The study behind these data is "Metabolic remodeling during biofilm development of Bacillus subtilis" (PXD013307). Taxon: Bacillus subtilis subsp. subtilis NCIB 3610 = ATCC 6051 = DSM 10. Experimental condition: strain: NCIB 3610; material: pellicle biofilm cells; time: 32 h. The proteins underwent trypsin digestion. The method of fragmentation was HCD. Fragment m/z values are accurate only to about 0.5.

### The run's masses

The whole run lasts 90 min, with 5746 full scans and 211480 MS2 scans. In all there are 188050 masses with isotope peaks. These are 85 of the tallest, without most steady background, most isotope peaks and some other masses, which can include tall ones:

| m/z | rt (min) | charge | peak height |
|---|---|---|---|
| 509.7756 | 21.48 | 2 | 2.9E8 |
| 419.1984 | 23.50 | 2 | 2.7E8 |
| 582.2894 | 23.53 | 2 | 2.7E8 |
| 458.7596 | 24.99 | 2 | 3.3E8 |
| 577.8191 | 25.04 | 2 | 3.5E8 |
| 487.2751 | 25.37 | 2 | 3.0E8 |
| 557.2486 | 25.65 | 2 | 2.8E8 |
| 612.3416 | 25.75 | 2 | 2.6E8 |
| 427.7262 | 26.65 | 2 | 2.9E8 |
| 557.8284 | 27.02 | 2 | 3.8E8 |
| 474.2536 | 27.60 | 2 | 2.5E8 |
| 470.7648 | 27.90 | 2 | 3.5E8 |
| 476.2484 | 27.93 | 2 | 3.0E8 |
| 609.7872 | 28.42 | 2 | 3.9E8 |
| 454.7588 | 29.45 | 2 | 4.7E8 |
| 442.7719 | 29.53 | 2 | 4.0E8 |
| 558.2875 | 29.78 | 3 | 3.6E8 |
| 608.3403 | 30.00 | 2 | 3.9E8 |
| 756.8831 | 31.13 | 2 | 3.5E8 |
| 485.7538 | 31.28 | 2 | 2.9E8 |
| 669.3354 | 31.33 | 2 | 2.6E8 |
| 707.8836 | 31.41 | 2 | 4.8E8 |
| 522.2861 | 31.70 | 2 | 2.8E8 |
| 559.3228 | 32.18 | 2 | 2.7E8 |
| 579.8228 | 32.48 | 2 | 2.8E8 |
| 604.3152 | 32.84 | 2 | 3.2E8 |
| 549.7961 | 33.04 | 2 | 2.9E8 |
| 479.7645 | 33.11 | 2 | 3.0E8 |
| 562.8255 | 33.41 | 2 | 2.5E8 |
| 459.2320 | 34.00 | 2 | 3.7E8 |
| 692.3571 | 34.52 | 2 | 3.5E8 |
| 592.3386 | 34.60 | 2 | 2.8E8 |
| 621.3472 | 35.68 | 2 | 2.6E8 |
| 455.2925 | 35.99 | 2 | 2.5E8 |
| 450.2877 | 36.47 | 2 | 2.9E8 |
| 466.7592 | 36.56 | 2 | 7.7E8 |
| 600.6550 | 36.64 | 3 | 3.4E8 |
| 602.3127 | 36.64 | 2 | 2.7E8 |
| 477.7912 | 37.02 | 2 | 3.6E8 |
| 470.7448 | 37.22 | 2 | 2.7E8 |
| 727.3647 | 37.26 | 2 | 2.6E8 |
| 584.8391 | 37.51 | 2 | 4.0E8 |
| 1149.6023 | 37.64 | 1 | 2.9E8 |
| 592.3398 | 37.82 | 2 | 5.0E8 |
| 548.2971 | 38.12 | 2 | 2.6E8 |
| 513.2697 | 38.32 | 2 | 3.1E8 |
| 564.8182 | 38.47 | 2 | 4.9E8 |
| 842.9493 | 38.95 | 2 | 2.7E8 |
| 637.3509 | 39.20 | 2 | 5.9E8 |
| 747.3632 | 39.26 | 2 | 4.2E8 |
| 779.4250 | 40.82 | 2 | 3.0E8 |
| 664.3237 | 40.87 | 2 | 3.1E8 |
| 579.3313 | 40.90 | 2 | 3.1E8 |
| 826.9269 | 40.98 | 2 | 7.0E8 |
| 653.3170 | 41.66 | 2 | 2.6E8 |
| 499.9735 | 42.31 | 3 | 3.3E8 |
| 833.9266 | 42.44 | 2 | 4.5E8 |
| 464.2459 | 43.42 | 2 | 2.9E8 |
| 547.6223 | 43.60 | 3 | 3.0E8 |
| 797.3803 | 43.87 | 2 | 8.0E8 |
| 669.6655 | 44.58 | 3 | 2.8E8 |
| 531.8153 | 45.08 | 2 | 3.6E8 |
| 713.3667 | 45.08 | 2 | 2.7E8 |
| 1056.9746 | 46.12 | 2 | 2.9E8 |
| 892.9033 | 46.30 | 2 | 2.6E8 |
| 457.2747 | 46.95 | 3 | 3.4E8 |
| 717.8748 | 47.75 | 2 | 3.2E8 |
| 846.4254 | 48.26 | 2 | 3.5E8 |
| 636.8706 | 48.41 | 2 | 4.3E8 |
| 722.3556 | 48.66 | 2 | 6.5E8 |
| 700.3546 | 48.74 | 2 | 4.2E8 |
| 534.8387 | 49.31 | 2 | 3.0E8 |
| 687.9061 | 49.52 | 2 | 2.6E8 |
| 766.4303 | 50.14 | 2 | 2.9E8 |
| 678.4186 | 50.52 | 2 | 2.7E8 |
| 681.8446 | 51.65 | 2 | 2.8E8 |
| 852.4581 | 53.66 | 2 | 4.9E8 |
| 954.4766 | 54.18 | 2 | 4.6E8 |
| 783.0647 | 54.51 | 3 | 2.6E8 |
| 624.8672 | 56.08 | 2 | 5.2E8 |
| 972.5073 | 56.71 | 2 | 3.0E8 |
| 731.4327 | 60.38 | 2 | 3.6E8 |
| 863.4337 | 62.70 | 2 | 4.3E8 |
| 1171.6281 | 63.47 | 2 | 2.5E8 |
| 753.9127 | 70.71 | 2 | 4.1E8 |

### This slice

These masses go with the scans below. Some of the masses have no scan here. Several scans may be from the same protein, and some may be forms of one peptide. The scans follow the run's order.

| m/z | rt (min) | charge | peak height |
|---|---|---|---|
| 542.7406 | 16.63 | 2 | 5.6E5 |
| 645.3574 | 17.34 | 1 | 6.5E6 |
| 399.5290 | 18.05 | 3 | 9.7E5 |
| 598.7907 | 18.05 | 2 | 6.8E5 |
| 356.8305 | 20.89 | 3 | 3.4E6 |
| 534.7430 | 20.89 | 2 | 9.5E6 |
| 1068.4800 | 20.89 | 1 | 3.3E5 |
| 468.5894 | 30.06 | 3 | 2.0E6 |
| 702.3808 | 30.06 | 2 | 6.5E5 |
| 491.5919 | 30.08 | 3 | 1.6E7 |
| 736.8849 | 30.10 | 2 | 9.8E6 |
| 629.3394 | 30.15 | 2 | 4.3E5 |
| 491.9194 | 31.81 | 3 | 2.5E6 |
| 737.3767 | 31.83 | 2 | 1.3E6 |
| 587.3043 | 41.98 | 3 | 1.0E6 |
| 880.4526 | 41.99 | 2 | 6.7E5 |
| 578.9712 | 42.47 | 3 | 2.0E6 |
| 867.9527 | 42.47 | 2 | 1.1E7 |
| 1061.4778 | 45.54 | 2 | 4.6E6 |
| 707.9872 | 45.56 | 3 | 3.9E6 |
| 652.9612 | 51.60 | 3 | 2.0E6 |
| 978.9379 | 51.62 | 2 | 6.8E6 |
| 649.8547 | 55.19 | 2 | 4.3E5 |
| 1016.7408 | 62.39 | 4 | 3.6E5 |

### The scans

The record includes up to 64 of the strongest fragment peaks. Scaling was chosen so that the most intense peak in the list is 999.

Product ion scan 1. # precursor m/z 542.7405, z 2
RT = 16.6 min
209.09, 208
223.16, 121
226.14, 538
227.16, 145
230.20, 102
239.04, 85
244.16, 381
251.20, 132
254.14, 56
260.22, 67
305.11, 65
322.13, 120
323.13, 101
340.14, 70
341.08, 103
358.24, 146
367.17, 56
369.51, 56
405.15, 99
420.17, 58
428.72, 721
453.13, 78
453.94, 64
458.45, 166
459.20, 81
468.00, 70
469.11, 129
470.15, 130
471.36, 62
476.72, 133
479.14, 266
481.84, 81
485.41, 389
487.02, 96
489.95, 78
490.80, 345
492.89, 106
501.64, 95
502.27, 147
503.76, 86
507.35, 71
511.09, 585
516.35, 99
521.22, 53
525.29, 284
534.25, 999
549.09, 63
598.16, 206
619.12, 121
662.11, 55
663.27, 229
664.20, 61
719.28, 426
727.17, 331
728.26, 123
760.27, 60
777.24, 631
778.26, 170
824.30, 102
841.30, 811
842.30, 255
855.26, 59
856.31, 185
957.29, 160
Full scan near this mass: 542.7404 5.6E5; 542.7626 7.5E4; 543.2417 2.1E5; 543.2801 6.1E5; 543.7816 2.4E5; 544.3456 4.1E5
Peptide: DKNEEM[Oxidation]FR
Probability correct: 99%
From: Leucine dehydrogenase (yqiT, P54531)
Marked peaks:
m/z 322.13: y2 +FR
m/z 469.11: y3 +M[Oxidation]
m/z 727.17: y5 +EE
m/z 841.30: y6 +N
m/z 485.41: y7 2+ +K
m/z 244.16: b2 +DK
m/z 358.24: b3 +N
m/z 487.02: b4 +E
m/z 305.11: y2-NH3
m/z 824.30: y6-NH3
m/z 226.14: b2-H2O
m/z 340.14: b3-H2O
m/z 341.08: b3-NH3
m/z 470.15: b4-NH3
m/z 598.16: y4 or b5-H2O
m/z 728.26: y5 M+1
m/z 842.30: y6 M+1

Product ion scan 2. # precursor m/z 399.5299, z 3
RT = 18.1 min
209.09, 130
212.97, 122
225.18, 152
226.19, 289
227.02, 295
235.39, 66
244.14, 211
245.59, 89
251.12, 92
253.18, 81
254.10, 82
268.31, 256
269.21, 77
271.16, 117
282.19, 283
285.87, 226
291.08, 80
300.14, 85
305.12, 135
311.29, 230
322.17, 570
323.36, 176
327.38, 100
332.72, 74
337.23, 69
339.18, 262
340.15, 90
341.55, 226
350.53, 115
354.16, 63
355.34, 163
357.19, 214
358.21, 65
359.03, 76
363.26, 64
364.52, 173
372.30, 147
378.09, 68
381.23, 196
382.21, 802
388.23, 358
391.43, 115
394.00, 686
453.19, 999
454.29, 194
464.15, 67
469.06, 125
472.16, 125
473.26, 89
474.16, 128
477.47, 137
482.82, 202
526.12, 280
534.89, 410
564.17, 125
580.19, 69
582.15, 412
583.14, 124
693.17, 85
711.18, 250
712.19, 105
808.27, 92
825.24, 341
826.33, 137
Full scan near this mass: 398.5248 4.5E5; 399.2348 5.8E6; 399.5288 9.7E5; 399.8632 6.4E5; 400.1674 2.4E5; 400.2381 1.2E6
Peptide: KDKNEEMFR
Probability correct: 99%
From: Leucine dehydrogenase (yqiT, P54531)
Marked peaks:
m/z 322.17: y2 +FR
m/z 453.19: y3 +M
m/z 582.15: y4 +E
m/z 711.18: y5 +E
m/z 825.24: y6 +N
m/z 477.47: y7 2+ +K
m/z 534.89: y8 2+ +D
m/z 244.14: b2 +KD
m/z 372.30: b3 +K
m/z 305.12: y2-NH3
m/z 354.16: b3-H2O
m/z 227.02: b2-NH3 or y3 2+
m/z 454.29: y3 M+1
m/z 583.14: y4 M+1
m/z 712.19: y5 M+1
m/z 826.33: y6 M+1

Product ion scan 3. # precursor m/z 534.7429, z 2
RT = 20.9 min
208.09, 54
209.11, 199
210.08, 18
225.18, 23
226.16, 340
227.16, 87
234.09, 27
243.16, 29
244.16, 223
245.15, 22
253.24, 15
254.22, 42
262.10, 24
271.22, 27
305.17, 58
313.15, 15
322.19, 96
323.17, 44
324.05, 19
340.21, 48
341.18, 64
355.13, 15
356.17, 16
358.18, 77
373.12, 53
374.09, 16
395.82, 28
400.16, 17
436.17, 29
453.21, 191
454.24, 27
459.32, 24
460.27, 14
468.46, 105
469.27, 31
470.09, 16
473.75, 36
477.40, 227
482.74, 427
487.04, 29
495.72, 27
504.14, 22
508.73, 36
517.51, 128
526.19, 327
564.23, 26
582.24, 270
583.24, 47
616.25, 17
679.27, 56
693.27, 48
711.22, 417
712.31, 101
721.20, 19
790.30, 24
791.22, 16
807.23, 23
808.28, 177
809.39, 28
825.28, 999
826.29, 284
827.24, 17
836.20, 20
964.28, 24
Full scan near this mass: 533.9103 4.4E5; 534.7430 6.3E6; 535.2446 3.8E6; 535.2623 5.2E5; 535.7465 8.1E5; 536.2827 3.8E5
Relative to scan 1, this peptide measures about 16.00 Da lighter. Shared peaks include that scan's b2, b3 and y2. Moved by the same mass, divided by the ion's charge: that scan's y3 to 453.21, y5 to 711.22, y6 to 825.28, y7 2+ to 477.40.
Peptide: DKNEEMFR
Probability correct: 99%
From: Leucine dehydrogenase (yqiT, P54531)
Marked peaks:
m/z 322.19: y2 +FR
m/z 453.21: y3 +M
m/z 582.24: y4 +E
m/z 711.22: y5 +E
m/z 825.28: y6 +N
m/z 477.40: y7 2+ +K
m/z 244.16: b2 +DK
m/z 358.18: b3 +N
m/z 616.25: b5 +EE
m/z 305.17: y2-NH3
m/z 436.17: y3-NH3
m/z 564.23: y4-H2O
m/z 693.27: y5-H2O
m/z 808.28: y6-NH3
m/z 468.46: y7-H2O 2+
m/z 226.16: b2-H2O
m/z 340.21: b3-H2O
m/z 341.18: b3-NH3
m/z 526.19: precursor-H2O 2+
m/z 454.24: y3 M+1
m/z 583.24: y4 M+1
m/z 712.31: y5 M+1
m/z 809.39: y6-NH3 M+1
m/z 826.29: y6 M+1

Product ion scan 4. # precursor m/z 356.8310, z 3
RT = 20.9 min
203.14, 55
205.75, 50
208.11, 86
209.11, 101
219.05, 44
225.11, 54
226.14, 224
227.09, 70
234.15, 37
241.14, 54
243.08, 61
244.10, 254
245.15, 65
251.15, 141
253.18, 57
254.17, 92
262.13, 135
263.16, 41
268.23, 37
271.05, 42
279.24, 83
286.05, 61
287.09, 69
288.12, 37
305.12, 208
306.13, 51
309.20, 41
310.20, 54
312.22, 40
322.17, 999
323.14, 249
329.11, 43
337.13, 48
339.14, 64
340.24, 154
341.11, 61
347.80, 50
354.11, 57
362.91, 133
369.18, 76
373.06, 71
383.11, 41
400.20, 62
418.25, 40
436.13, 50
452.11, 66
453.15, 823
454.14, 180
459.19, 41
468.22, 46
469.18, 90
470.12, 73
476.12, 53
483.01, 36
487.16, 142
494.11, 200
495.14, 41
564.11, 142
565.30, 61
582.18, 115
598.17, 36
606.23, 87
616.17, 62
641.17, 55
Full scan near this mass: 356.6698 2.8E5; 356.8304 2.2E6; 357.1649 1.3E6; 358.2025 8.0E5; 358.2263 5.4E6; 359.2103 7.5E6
Same neutral mass as scan 3, in a different charge state and at about the same time. The peaks in common include scan 3's b5, y2, y3 and y4.
Peptide: DKNEEMFR
Probability correct: 99%
From: Leucine dehydrogenase (yqiT, P54531)
Marked peaks:
m/z 322.17: y2 +FR
m/z 453.15: y3 +M
m/z 582.18: y4 +E
m/z 487.16: b4
m/z 616.17: b5 +E
m/z 305.12: y2-NH3
m/z 226.14: b2-H2O
m/z 469.18: b4-H2O
m/z 244.10: b2 or b4 2+
m/z 454.14: y3 M+1

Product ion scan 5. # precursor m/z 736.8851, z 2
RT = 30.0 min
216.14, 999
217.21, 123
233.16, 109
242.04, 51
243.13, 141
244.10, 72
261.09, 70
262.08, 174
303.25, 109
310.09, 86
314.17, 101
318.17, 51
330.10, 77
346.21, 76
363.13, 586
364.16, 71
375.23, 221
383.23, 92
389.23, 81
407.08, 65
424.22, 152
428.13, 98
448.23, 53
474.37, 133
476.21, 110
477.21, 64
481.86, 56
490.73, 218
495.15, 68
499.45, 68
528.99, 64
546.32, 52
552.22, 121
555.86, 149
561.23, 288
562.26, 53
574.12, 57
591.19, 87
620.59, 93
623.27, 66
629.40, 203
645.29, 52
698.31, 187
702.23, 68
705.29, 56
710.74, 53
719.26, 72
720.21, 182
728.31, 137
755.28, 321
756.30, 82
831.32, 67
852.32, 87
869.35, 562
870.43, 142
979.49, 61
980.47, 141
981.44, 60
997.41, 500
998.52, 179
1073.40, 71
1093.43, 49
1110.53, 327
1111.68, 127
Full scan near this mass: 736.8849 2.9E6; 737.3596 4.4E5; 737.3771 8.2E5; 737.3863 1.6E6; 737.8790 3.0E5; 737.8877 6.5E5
Peptide: SQFLQNGHSVLSR
Probability correct: 99%
From: Leucine dehydrogenase (yqiT, P54531)
Marked peaks:
m/z 262.08: y2 +SR
m/z 375.23: y3 +L
m/z 474.37: y4 +V
m/z 561.23: y5 +S
m/z 698.31: y6 +H
m/z 755.28: y7 +G
m/z 869.35: y8 +N
m/z 997.41: y9 +Q
m/z 1110.53: y10 +L
m/z 555.86: y10 2+
m/z 629.40: y11 2+ +F
m/z 216.14: b2 +SQ
m/z 363.13: b3 +F
m/z 476.21: b4 +L
m/z 852.32: y8-NH3
m/z 979.49: y9-H2O
m/z 980.47: y9-NH3
m/z 1093.43: y10-NH3
m/z 346.21: b3-NH3
m/z 448.23: a4
m/z 364.16: b3 M+1
m/z 562.26: y5 M+1
m/z 756.30: y7 M+1
m/z 870.43: y8 M+1
m/z 998.52: y9 M+1
m/z 1111.68: y10 M+1

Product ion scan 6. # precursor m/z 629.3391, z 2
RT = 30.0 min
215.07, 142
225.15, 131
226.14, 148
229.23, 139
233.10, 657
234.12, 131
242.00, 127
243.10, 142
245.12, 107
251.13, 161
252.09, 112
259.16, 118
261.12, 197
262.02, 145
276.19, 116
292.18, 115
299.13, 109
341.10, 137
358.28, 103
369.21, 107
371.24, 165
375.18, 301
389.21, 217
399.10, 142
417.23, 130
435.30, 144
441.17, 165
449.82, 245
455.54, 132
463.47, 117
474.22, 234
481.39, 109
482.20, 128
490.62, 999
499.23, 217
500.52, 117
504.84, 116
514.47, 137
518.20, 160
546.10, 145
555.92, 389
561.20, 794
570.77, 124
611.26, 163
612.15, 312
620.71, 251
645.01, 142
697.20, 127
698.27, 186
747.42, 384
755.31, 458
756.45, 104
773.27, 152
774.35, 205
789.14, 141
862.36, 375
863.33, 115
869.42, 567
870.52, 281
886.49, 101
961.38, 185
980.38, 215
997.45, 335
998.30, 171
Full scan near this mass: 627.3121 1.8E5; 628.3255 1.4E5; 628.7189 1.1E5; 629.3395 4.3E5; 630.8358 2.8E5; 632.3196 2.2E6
Against scan 5, this peptide measures about 215.09 Da lighter. Recurring here: scan 5's y3, y4, y5, y6, y7, y8, y9 and y10 2+. Moved by the same mass: scan 5's b4 to 261.12 (b2 here).
Peptide: FLQNGHSVLSR
Probability correct: 99%
From: Leucine dehydrogenase (yqiT, P54531)
Marked peaks:
m/z 375.18: y3 +LSR
m/z 474.22: y4 +V
m/z 561.20: y5 +S
m/z 698.27: y6 +H
m/z 755.31: y7 +G
m/z 869.42: y8 +N
m/z 435.30: y8 2+
m/z 997.45: y9 +Q
m/z 555.92: y10 2+ +L
m/z 261.12: b2 +FL
m/z 389.21: b3 +Q
m/z 697.20: b6 +NGH
m/z 980.38: y9-NH3
m/z 243.10: b2-H2O
m/z 371.24: b3-H2O
m/z 233.10: a2
m/z 756.45: y7 M+1
m/z 870.52: y8 M+1
m/z 998.30: y9 M+1

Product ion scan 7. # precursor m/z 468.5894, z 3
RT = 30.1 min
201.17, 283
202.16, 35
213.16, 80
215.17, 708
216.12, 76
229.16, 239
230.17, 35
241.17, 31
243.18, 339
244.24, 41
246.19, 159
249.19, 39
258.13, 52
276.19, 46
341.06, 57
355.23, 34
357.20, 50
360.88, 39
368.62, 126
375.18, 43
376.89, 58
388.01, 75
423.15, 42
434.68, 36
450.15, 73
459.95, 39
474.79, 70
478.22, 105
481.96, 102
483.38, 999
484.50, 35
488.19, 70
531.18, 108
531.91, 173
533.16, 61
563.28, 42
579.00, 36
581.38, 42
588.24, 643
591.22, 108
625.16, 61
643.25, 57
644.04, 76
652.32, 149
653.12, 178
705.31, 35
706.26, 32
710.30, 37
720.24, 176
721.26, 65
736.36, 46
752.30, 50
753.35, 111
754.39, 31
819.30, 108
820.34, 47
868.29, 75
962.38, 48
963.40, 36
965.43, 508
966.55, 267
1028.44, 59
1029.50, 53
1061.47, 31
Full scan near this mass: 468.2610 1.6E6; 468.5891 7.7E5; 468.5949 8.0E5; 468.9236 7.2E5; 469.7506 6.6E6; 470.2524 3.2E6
Peptide: LEPVPDQHIEVK
Probability correct: 99%
From: Probable ABC transporter permease protein YurM (yurM, O32154)
Marked peaks:
m/z 246.19: y2 +VK
m/z 375.18: y3 +E
m/z 488.19: y4 +I
m/z 625.16: y5 +H
m/z 753.35: y6 +Q
m/z 868.29: y7 +D
m/z 434.68: y7 2+
m/z 965.43: y8 +P
m/z 483.38: y8 2+
m/z 581.38: y10 2+ +PV
m/z 243.18: b2 +LE
m/z 229.16: y2-NH3
m/z 357.20: y3-H2O
m/z 215.17: a2
m/z 368.62: y6-NH3 2+ or y6-H2O 2+
m/z 754.39: y6 M+1
m/z 966.55: y8 M+1

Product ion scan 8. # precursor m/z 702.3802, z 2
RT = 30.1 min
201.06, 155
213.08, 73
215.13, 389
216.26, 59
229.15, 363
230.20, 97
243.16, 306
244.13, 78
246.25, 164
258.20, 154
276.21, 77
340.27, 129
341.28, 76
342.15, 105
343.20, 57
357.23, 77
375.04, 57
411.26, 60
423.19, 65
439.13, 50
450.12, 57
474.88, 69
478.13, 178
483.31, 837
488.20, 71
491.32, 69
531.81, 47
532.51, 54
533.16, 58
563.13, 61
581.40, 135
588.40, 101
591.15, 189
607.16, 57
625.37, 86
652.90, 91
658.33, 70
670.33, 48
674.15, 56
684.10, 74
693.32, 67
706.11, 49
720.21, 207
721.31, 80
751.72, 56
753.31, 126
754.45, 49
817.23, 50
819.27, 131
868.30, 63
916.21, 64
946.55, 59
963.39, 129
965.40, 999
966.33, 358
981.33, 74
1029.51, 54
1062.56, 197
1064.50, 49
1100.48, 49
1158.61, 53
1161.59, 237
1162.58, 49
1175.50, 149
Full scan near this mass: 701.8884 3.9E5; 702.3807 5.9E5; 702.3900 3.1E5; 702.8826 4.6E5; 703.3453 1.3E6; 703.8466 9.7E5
The same neutral mass as scan 7, at another charge and at about the same time. The peaks in common include scan 7's y2, y3, y4, y5, y6, y8, y8 2+ and y10 2+.
Peptide: LEPVPDQHIEVK
Probability correct: 99%
From: Probable ABC transporter permease protein YurM (yurM, O32154)
Marked peaks:
m/z 246.25: y2 +VK
m/z 375.04: y3 +E
m/z 488.20: y4 +I
m/z 625.37: y5 +H
m/z 753.31: y6 +Q
m/z 965.40: y8 +PD
m/z 483.31: y8 2+
m/z 1064.50: y9 +V
m/z 1161.59: y10 +P
m/z 581.40: y10 2+
m/z 243.16: b2 +LE
m/z 340.27: b3 +P
m/z 439.13: b4 +V
m/z 1029.51: b9
m/z 1158.61: b10 +E
m/z 229.15: y2-NH3
m/z 357.23: y3-H2O
m/z 215.13: a2
m/z 411.26: a4
m/z 754.45: y6 M+1
m/z 966.33: y8 M+1
m/z 1162.58: y10 M+1

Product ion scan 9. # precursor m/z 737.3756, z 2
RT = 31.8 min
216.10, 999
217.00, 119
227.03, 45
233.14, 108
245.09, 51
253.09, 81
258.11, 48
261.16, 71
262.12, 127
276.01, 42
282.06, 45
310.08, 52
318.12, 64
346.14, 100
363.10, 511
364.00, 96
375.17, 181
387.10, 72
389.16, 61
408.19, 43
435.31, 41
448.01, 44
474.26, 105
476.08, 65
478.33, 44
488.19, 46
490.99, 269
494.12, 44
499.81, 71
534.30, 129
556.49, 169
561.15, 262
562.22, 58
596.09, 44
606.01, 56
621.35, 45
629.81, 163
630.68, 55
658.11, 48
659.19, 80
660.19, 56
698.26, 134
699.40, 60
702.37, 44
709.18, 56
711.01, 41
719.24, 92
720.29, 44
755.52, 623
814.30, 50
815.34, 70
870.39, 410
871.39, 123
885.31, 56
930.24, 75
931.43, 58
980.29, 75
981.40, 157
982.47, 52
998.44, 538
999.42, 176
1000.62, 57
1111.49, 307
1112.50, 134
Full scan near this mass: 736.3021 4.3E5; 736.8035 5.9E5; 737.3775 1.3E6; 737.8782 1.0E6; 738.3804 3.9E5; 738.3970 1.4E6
Relative to scan 5, this peptide measures about 0.98 Da heavier. Recurring here: scan 5's b4, y2, y3, y4, y5, y6, y7 and y11 2+.
Peptide: SQFLQN[Deamidated]GHSVLSR
Probability correct: 99%
From: Leucine dehydrogenase (yqiT, P54531)
Marked peaks:
m/z 262.12: y2 +SR
m/z 375.17: y3 +L
m/z 474.26: y4 +V
m/z 561.15: y5 +S
m/z 698.26: y6 +H
m/z 755.52: y7 +G
m/z 870.39: y8 +N[Deamidated]
m/z 998.44: y9 +Q
m/z 499.81: y9 2+
m/z 1111.49: y10 +L
m/z 556.49: y10 2+
m/z 629.81: y11 2+ +F
m/z 216.10: b2 +SQ
m/z 363.10: b3 +F
m/z 476.08: b4 +L
m/z 719.24: b6 +QN[Deamidated]
m/z 245.09: y2-NH3
m/z 981.40: y9-NH3
m/z 346.14: b3-NH3
m/z 885.31: a8
m/z 364.00: b3 M+1
m/z 562.22: y5 M+1
m/z 699.40: y6 M+1
m/z 720.29: b6 M+1
m/z 871.39: y8 M+1
m/z 999.42: y9 M+1
m/z 1112.50: y10 M+1

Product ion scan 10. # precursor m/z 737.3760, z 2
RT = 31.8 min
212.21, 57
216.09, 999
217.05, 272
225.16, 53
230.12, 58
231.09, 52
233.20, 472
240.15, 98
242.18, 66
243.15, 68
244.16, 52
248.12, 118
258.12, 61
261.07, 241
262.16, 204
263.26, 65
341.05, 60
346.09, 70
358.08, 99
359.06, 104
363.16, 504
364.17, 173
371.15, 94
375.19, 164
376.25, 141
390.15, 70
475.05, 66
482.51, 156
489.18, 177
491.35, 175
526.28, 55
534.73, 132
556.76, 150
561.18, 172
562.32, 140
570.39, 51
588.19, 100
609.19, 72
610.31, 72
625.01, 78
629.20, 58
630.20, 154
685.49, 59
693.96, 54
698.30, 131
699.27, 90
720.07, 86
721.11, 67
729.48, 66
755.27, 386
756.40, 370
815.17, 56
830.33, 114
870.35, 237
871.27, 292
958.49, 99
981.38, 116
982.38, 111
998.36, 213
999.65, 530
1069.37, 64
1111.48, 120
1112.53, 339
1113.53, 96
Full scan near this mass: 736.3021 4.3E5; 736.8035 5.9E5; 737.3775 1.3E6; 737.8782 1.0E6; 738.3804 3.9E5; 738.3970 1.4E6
Same precursor as scan 9 and at about the same time. Shared peaks include scan 9's b3, y3, y5, y6, y7, y8, y9 and y10.
Peptide: SQFLQN[Deamidated]GHSVLSR
Probability correct: 90%
From: Leucine dehydrogenase (yqiT, P54531)
Marked peaks:
m/z 375.19: y3 +LSR
m/z 561.18: y5 +SV
m/z 698.30: y6 +H
m/z 755.27: y7 +G
m/z 870.35: y8 +N[Deamidated]
m/z 998.36: y9 +Q
m/z 1111.48: y10 +L
m/z 693.96: y12 2+ +QF
m/z 216.09: b2 +SQ
m/z 363.16: b3 +F
m/z 358.08: y3-NH3
m/z 981.38: y9-NH3
m/z 346.09: b3-NH3
m/z 364.17: b3 M+1

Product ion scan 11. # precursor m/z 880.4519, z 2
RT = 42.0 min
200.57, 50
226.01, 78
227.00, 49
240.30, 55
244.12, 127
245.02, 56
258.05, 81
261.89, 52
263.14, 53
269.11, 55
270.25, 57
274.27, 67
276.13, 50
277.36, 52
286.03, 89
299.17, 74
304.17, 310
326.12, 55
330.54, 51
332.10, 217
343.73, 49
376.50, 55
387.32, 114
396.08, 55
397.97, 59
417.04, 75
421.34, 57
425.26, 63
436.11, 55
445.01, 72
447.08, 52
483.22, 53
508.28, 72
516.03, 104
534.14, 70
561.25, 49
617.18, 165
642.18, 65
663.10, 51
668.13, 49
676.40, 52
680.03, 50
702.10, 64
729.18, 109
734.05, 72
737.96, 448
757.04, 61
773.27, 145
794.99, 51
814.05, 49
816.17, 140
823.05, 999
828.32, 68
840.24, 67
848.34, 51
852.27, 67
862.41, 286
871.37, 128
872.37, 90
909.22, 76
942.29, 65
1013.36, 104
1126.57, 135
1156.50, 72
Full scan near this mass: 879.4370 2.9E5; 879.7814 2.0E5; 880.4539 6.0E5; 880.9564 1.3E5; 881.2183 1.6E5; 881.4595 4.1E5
Peptide: DGIPAYLAADRLAEER
Probability correct: 90%
From: Leucine dehydrogenase (yqiT, P54531)
Marked peaks:
m/z 304.17: y2 +ER
m/z 773.27: y6
m/z 516.03: y9 2+ +AAD
m/z 737.96: y13 2+
m/z 823.05: y15 2+ +GI
m/z 286.03: b3 +DGI
m/z 942.29: y8-NH3
m/z 1013.36: y9-NH3
m/z 436.11: b5-H2O
m/z 258.05: a3
m/z 617.18: b6 or y5
m/z 1126.57: y10-NH3 or b11-NH3

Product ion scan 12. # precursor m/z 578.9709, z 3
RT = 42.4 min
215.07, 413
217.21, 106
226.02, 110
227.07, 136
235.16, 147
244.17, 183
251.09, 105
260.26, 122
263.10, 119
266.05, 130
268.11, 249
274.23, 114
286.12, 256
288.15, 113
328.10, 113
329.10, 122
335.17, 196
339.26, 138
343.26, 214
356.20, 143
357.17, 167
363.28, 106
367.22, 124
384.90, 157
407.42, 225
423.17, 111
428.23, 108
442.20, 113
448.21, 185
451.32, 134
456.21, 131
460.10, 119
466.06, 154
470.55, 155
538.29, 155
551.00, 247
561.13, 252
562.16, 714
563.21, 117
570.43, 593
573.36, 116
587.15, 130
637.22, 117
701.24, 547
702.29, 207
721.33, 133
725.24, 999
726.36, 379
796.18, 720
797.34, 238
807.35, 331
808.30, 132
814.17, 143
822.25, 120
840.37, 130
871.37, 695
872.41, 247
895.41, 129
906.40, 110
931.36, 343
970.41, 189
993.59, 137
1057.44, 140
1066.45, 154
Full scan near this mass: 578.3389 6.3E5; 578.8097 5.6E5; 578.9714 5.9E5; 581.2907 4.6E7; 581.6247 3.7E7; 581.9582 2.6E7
Peptide: TIAVQGVGNVAYNLC[Carbamidomethyl]R
Probability correct: 99%
From: Leucine dehydrogenase (yqiT, P54531)
Marked peaks:
m/z 335.17: y2 +C[Carbamidomethyl]R
m/z 448.21: y3 +L
m/z 562.16: y4 +N
m/z 725.24: y5 +Y
m/z 796.18: y6 +A
m/z 895.41: y7 +V
m/z 1066.45: y9 +GN
m/z 215.07: b2 +TI
m/z 286.12: b3 +A
m/z 570.43: b6 +VQG
m/z 840.37: b9 +VGN
m/z 470.55: b10 2+ +V
m/z 701.24: b14 2+
m/z 268.11: b3-H2O
m/z 367.22: b4-H2O
m/z 563.21: y4 M+1
m/z 797.34: y6 M+1

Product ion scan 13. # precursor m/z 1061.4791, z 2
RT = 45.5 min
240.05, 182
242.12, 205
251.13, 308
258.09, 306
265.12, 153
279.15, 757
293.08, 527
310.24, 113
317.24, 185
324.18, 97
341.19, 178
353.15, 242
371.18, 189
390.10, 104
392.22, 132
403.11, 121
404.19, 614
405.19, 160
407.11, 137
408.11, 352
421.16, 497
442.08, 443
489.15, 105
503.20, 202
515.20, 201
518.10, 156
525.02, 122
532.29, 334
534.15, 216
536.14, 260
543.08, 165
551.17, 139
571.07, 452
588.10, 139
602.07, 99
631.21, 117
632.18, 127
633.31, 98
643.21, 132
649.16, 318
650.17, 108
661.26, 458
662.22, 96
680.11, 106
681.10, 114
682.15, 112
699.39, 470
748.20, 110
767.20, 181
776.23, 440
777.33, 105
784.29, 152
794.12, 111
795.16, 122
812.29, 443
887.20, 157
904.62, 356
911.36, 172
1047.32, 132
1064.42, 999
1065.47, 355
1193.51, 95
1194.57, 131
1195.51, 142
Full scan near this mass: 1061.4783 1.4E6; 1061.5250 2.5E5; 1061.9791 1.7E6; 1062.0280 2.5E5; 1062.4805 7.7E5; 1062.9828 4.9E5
Peptide: YDYEQLVFC[Carbamidomethyl]QDEQSGLK
Probability correct: 99%
From: Leucine dehydrogenase (yqiT, P54531)
Marked peaks:
m/z 317.24: y3 +GLK
m/z 404.19: y4 +S
m/z 532.29: y5 +Q
m/z 661.26: y6 +E
m/z 776.23: y7 +D
m/z 1064.42: y9 +C[Carbamidomethyl]Q
m/z 279.15: b2 +YD
m/z 442.08: b3 +Y
m/z 571.07: b4 +E
m/z 699.39: b5 +Q
m/z 812.29: b6 +L
m/z 911.36: b7 +V
m/z 242.12: y2-H2O
m/z 515.20: y5-NH3
m/z 1193.51: y10-H2O
m/z 251.13: a2
m/z 543.08: a4
m/z 784.29: a6
m/z 405.19: y4 M+1
m/z 662.22: y6 M+1
m/z 777.33: y7 M+1
m/z 1065.47: y9 M+1

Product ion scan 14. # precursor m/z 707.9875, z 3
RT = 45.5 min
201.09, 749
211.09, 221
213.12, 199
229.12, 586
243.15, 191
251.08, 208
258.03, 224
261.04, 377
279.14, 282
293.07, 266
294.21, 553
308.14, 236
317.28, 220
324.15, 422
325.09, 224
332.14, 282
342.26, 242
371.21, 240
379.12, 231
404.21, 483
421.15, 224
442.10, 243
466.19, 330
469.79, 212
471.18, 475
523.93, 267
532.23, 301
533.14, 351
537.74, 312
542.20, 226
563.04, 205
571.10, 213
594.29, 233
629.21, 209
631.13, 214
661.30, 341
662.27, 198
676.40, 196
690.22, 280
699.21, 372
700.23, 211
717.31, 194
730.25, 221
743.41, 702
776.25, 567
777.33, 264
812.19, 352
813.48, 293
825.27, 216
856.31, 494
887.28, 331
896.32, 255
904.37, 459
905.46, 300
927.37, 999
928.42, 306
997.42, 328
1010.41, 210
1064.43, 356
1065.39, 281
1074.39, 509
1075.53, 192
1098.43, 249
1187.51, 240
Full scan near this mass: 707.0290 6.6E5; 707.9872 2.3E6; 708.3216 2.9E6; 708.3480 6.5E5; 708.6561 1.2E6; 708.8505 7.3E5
The same neutral mass as scan 13, in a different charge state and at about the same time. Recurring here: that scan's b4, b5, b6, y3, y4, y5, y6 and y9.
Peptide: YDYEQLVFC[Carbamidomethyl]QDEQSGLK
Probability correct: 99%
From: Leucine dehydrogenase (yqiT, P54531)
Marked peaks:
m/z 317.28: y3 +GLK
m/z 404.21: y4 +S
m/z 532.23: y5 +Q
m/z 661.30: y6 +E
m/z 904.37: y8 +QD
m/z 1064.43: y9 +C[Carbamidomethyl]
m/z 533.14: y9 2+
m/z 279.14: b2 +YD
m/z 442.10: b3 +Y
m/z 571.10: b4 +E
m/z 699.21: b5 +Q
m/z 812.19: b6 +L
m/z 243.15: y2-NH3
m/z 261.04: b2-H2O
m/z 251.08: a2
m/z 776.25: y7 or y13 2+
m/z 700.23: b5 M+1
m/z 905.46: y8 M+1
m/z 1065.39: y9 M+1

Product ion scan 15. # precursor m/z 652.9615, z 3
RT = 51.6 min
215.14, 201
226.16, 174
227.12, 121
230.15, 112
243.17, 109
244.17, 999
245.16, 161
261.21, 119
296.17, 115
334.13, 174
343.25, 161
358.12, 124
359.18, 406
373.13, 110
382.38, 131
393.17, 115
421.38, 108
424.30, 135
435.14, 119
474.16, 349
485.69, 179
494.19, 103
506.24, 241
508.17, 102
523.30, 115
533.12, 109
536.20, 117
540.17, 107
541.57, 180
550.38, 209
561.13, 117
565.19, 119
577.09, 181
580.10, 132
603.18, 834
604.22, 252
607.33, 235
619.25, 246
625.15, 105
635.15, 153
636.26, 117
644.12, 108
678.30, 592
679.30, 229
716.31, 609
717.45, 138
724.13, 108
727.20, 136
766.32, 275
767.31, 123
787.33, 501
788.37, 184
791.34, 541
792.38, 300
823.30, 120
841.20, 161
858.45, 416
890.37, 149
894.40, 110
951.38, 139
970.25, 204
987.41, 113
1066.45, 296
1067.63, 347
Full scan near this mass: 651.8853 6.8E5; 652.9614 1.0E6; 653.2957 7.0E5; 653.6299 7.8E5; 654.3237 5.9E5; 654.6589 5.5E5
Peptide: M[Oxidation]WTYENEEAAIEDALR
Probability correct: 99%
From: Leucine dehydrogenase (yqiT, P54531)
Marked peaks:
m/z 359.18: y3 +ALR
m/z 474.16: y4 +D
m/z 603.18: y5 +E
m/z 716.31: y6 +I
m/z 787.33: y7 +A
m/z 858.45: y8 +A
m/z 987.41: y9 +E
m/z 494.19: y9 2+
m/z 334.13: b2 +M[Oxidation]W
m/z 435.14: b3 +T
m/z 727.20: b5 +YE
m/z 841.20: b6 +N
m/z 970.25: b7 +E
m/z 580.10: b4-H2O
m/z 550.38: b8 2+ or y10-NH3 2+
m/z 604.22: y5 M+1
m/z 717.45: y6 M+1
m/z 788.37: y7 M+1

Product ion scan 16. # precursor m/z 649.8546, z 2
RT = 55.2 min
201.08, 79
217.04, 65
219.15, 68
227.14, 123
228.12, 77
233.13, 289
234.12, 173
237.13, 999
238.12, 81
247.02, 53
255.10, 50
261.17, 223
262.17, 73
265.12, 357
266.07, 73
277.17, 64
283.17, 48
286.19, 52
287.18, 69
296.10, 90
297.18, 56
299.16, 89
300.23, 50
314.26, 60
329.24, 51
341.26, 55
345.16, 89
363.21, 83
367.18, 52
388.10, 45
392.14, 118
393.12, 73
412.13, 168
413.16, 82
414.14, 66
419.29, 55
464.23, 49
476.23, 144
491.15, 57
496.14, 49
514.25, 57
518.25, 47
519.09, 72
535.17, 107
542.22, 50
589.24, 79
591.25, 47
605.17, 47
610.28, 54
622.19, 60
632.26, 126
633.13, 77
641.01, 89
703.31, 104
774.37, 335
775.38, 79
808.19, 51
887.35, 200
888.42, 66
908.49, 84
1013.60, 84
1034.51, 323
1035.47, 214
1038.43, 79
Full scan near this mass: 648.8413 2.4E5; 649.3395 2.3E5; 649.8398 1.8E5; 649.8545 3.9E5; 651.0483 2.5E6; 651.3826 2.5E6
Peptide: TYFLANLLESK
Probability correct: 99%
From: Uncharacterized protein YflJ (yflJ, O34345)
Marked peaks:
m/z 234.12: y2 +SK
m/z 363.21: y3 +E
m/z 476.23: y4 +L
m/z 589.24: y5 +L
m/z 703.31: y6 +N
m/z 774.37: y7 +A
m/z 887.35: y8 +L
m/z 1034.51: y9 +F
m/z 265.12: b2 +TY
m/z 412.13: b3 +F
m/z 217.04: y2-NH3
m/z 345.16: y3-H2O
m/z 247.02: b2-H2O
m/z 237.13: a2
m/z 908.49: a8
m/z 641.01: precursor-H2O 2+
m/z 775.38: y7 M+1
m/z 888.42: y8 M+1
m/z 1035.47: y9 M+1

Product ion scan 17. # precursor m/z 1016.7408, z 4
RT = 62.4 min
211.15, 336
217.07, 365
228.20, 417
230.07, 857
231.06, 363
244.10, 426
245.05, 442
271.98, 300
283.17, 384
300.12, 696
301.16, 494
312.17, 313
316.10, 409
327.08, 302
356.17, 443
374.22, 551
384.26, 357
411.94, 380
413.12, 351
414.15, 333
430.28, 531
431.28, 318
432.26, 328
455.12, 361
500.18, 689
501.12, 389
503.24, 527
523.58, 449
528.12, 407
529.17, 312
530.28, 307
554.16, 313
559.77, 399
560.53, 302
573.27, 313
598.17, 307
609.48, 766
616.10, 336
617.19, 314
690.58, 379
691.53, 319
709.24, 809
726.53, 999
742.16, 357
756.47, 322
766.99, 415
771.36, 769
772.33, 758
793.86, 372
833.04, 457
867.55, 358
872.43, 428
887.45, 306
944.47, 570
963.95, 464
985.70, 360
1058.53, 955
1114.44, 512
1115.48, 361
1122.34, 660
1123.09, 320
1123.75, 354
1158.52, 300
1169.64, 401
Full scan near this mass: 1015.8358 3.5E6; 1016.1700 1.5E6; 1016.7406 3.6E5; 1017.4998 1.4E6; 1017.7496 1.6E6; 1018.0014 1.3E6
Peptide: HGDQIHEMGIVYAPDYVINAGGVINVADELYGYNAER via the M+1 peak
Probability correct: 60%
Not ruled out: HGDIIHEM[Oxidation]GIVYAPDYVINAGGVINVADELYGYNAER (confidence 30%)
More than one sequence is compatible with the scan.
From: Leucine dehydrogenase (yqiT, P54531), if the peptide is right
Marked peaks (best match):
m/z 709.24: y6
m/z 872.43: y7 +Y
m/z 1114.44: y9 +EL
m/z 609.48: b11 2+
m/z 726.53: b13 2+ +YA
m/z 1169.64: b22 2+
m/z 1115.48: y9 M+1

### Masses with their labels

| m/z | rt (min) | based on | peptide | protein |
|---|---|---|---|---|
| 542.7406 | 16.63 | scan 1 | DKNEEM[Oxidation]FR | yqiT |
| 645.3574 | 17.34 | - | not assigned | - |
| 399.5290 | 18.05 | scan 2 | KDKNEEMFR | yqiT |
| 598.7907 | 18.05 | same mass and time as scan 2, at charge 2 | KDKNEEMFR | yqiT |
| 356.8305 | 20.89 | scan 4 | DKNEEMFR | yqiT |
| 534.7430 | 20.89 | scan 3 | DKNEEMFR | yqiT |
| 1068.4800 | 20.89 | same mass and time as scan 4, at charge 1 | DKNEEMFR | yqiT |
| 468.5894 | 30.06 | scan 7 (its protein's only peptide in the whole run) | LEPVPDQHIEVK | yurM (rests on one peptide) |
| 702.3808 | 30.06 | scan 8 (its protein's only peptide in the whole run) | LEPVPDQHIEVK | yurM (rests on one peptide) |
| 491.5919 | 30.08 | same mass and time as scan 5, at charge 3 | SQFLQNGHSVLSR | yqiT |
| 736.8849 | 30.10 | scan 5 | SQFLQNGHSVLSR | yqiT |
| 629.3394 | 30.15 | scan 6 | FLQNGHSVLSR | yqiT |
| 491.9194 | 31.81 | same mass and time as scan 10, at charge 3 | SQFLQN[Deamidated]GHSVLSR | yqiT |
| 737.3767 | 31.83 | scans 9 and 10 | SQFLQN[Deamidated]GHSVLSR | yqiT |
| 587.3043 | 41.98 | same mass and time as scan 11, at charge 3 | DGIPAYLAADRLAEER | yqiT |
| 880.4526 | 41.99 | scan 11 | DGIPAYLAADRLAEER | yqiT |
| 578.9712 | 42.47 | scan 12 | TIAVQGVGNVAYNLC[Carbamidomethyl]R | yqiT |
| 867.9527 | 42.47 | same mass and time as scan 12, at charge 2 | TIAVQGVGNVAYNLC[Carbamidomethyl]R | yqiT |
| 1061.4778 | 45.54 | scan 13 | YDYEQLVFC[Carbamidomethyl]QDEQSGLK | yqiT |
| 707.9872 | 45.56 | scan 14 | YDYEQLVFC[Carbamidomethyl]QDEQSGLK | yqiT |
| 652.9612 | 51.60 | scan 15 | M[Oxidation]WTYENEEAAIEDALR | yqiT |
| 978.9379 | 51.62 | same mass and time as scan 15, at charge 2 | M[Oxidation]WTYENEEAAIEDALR | yqiT |
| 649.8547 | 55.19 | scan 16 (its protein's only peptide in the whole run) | TYFLANLLESK | yflJ (rests on one peptide) |
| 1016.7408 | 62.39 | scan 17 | HGDQIHEMGIVYAPDYVINAGGVINVADELYGYNAER via the M+1 peak (uncertain) | yqiT, if the peptide is right |

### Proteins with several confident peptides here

- Scans 1, 2, 3, 4, 5, 6, 9, 10, 11, 12, 13, 14 and 15: 8 peptides of Leucine dehydrogenase (yqiT, P54531). These scans cover residues 10-26, 45-60, 89-97, 175-190, 327-342 and 351-363 of its 364 residues. Scan 17 may belong here too.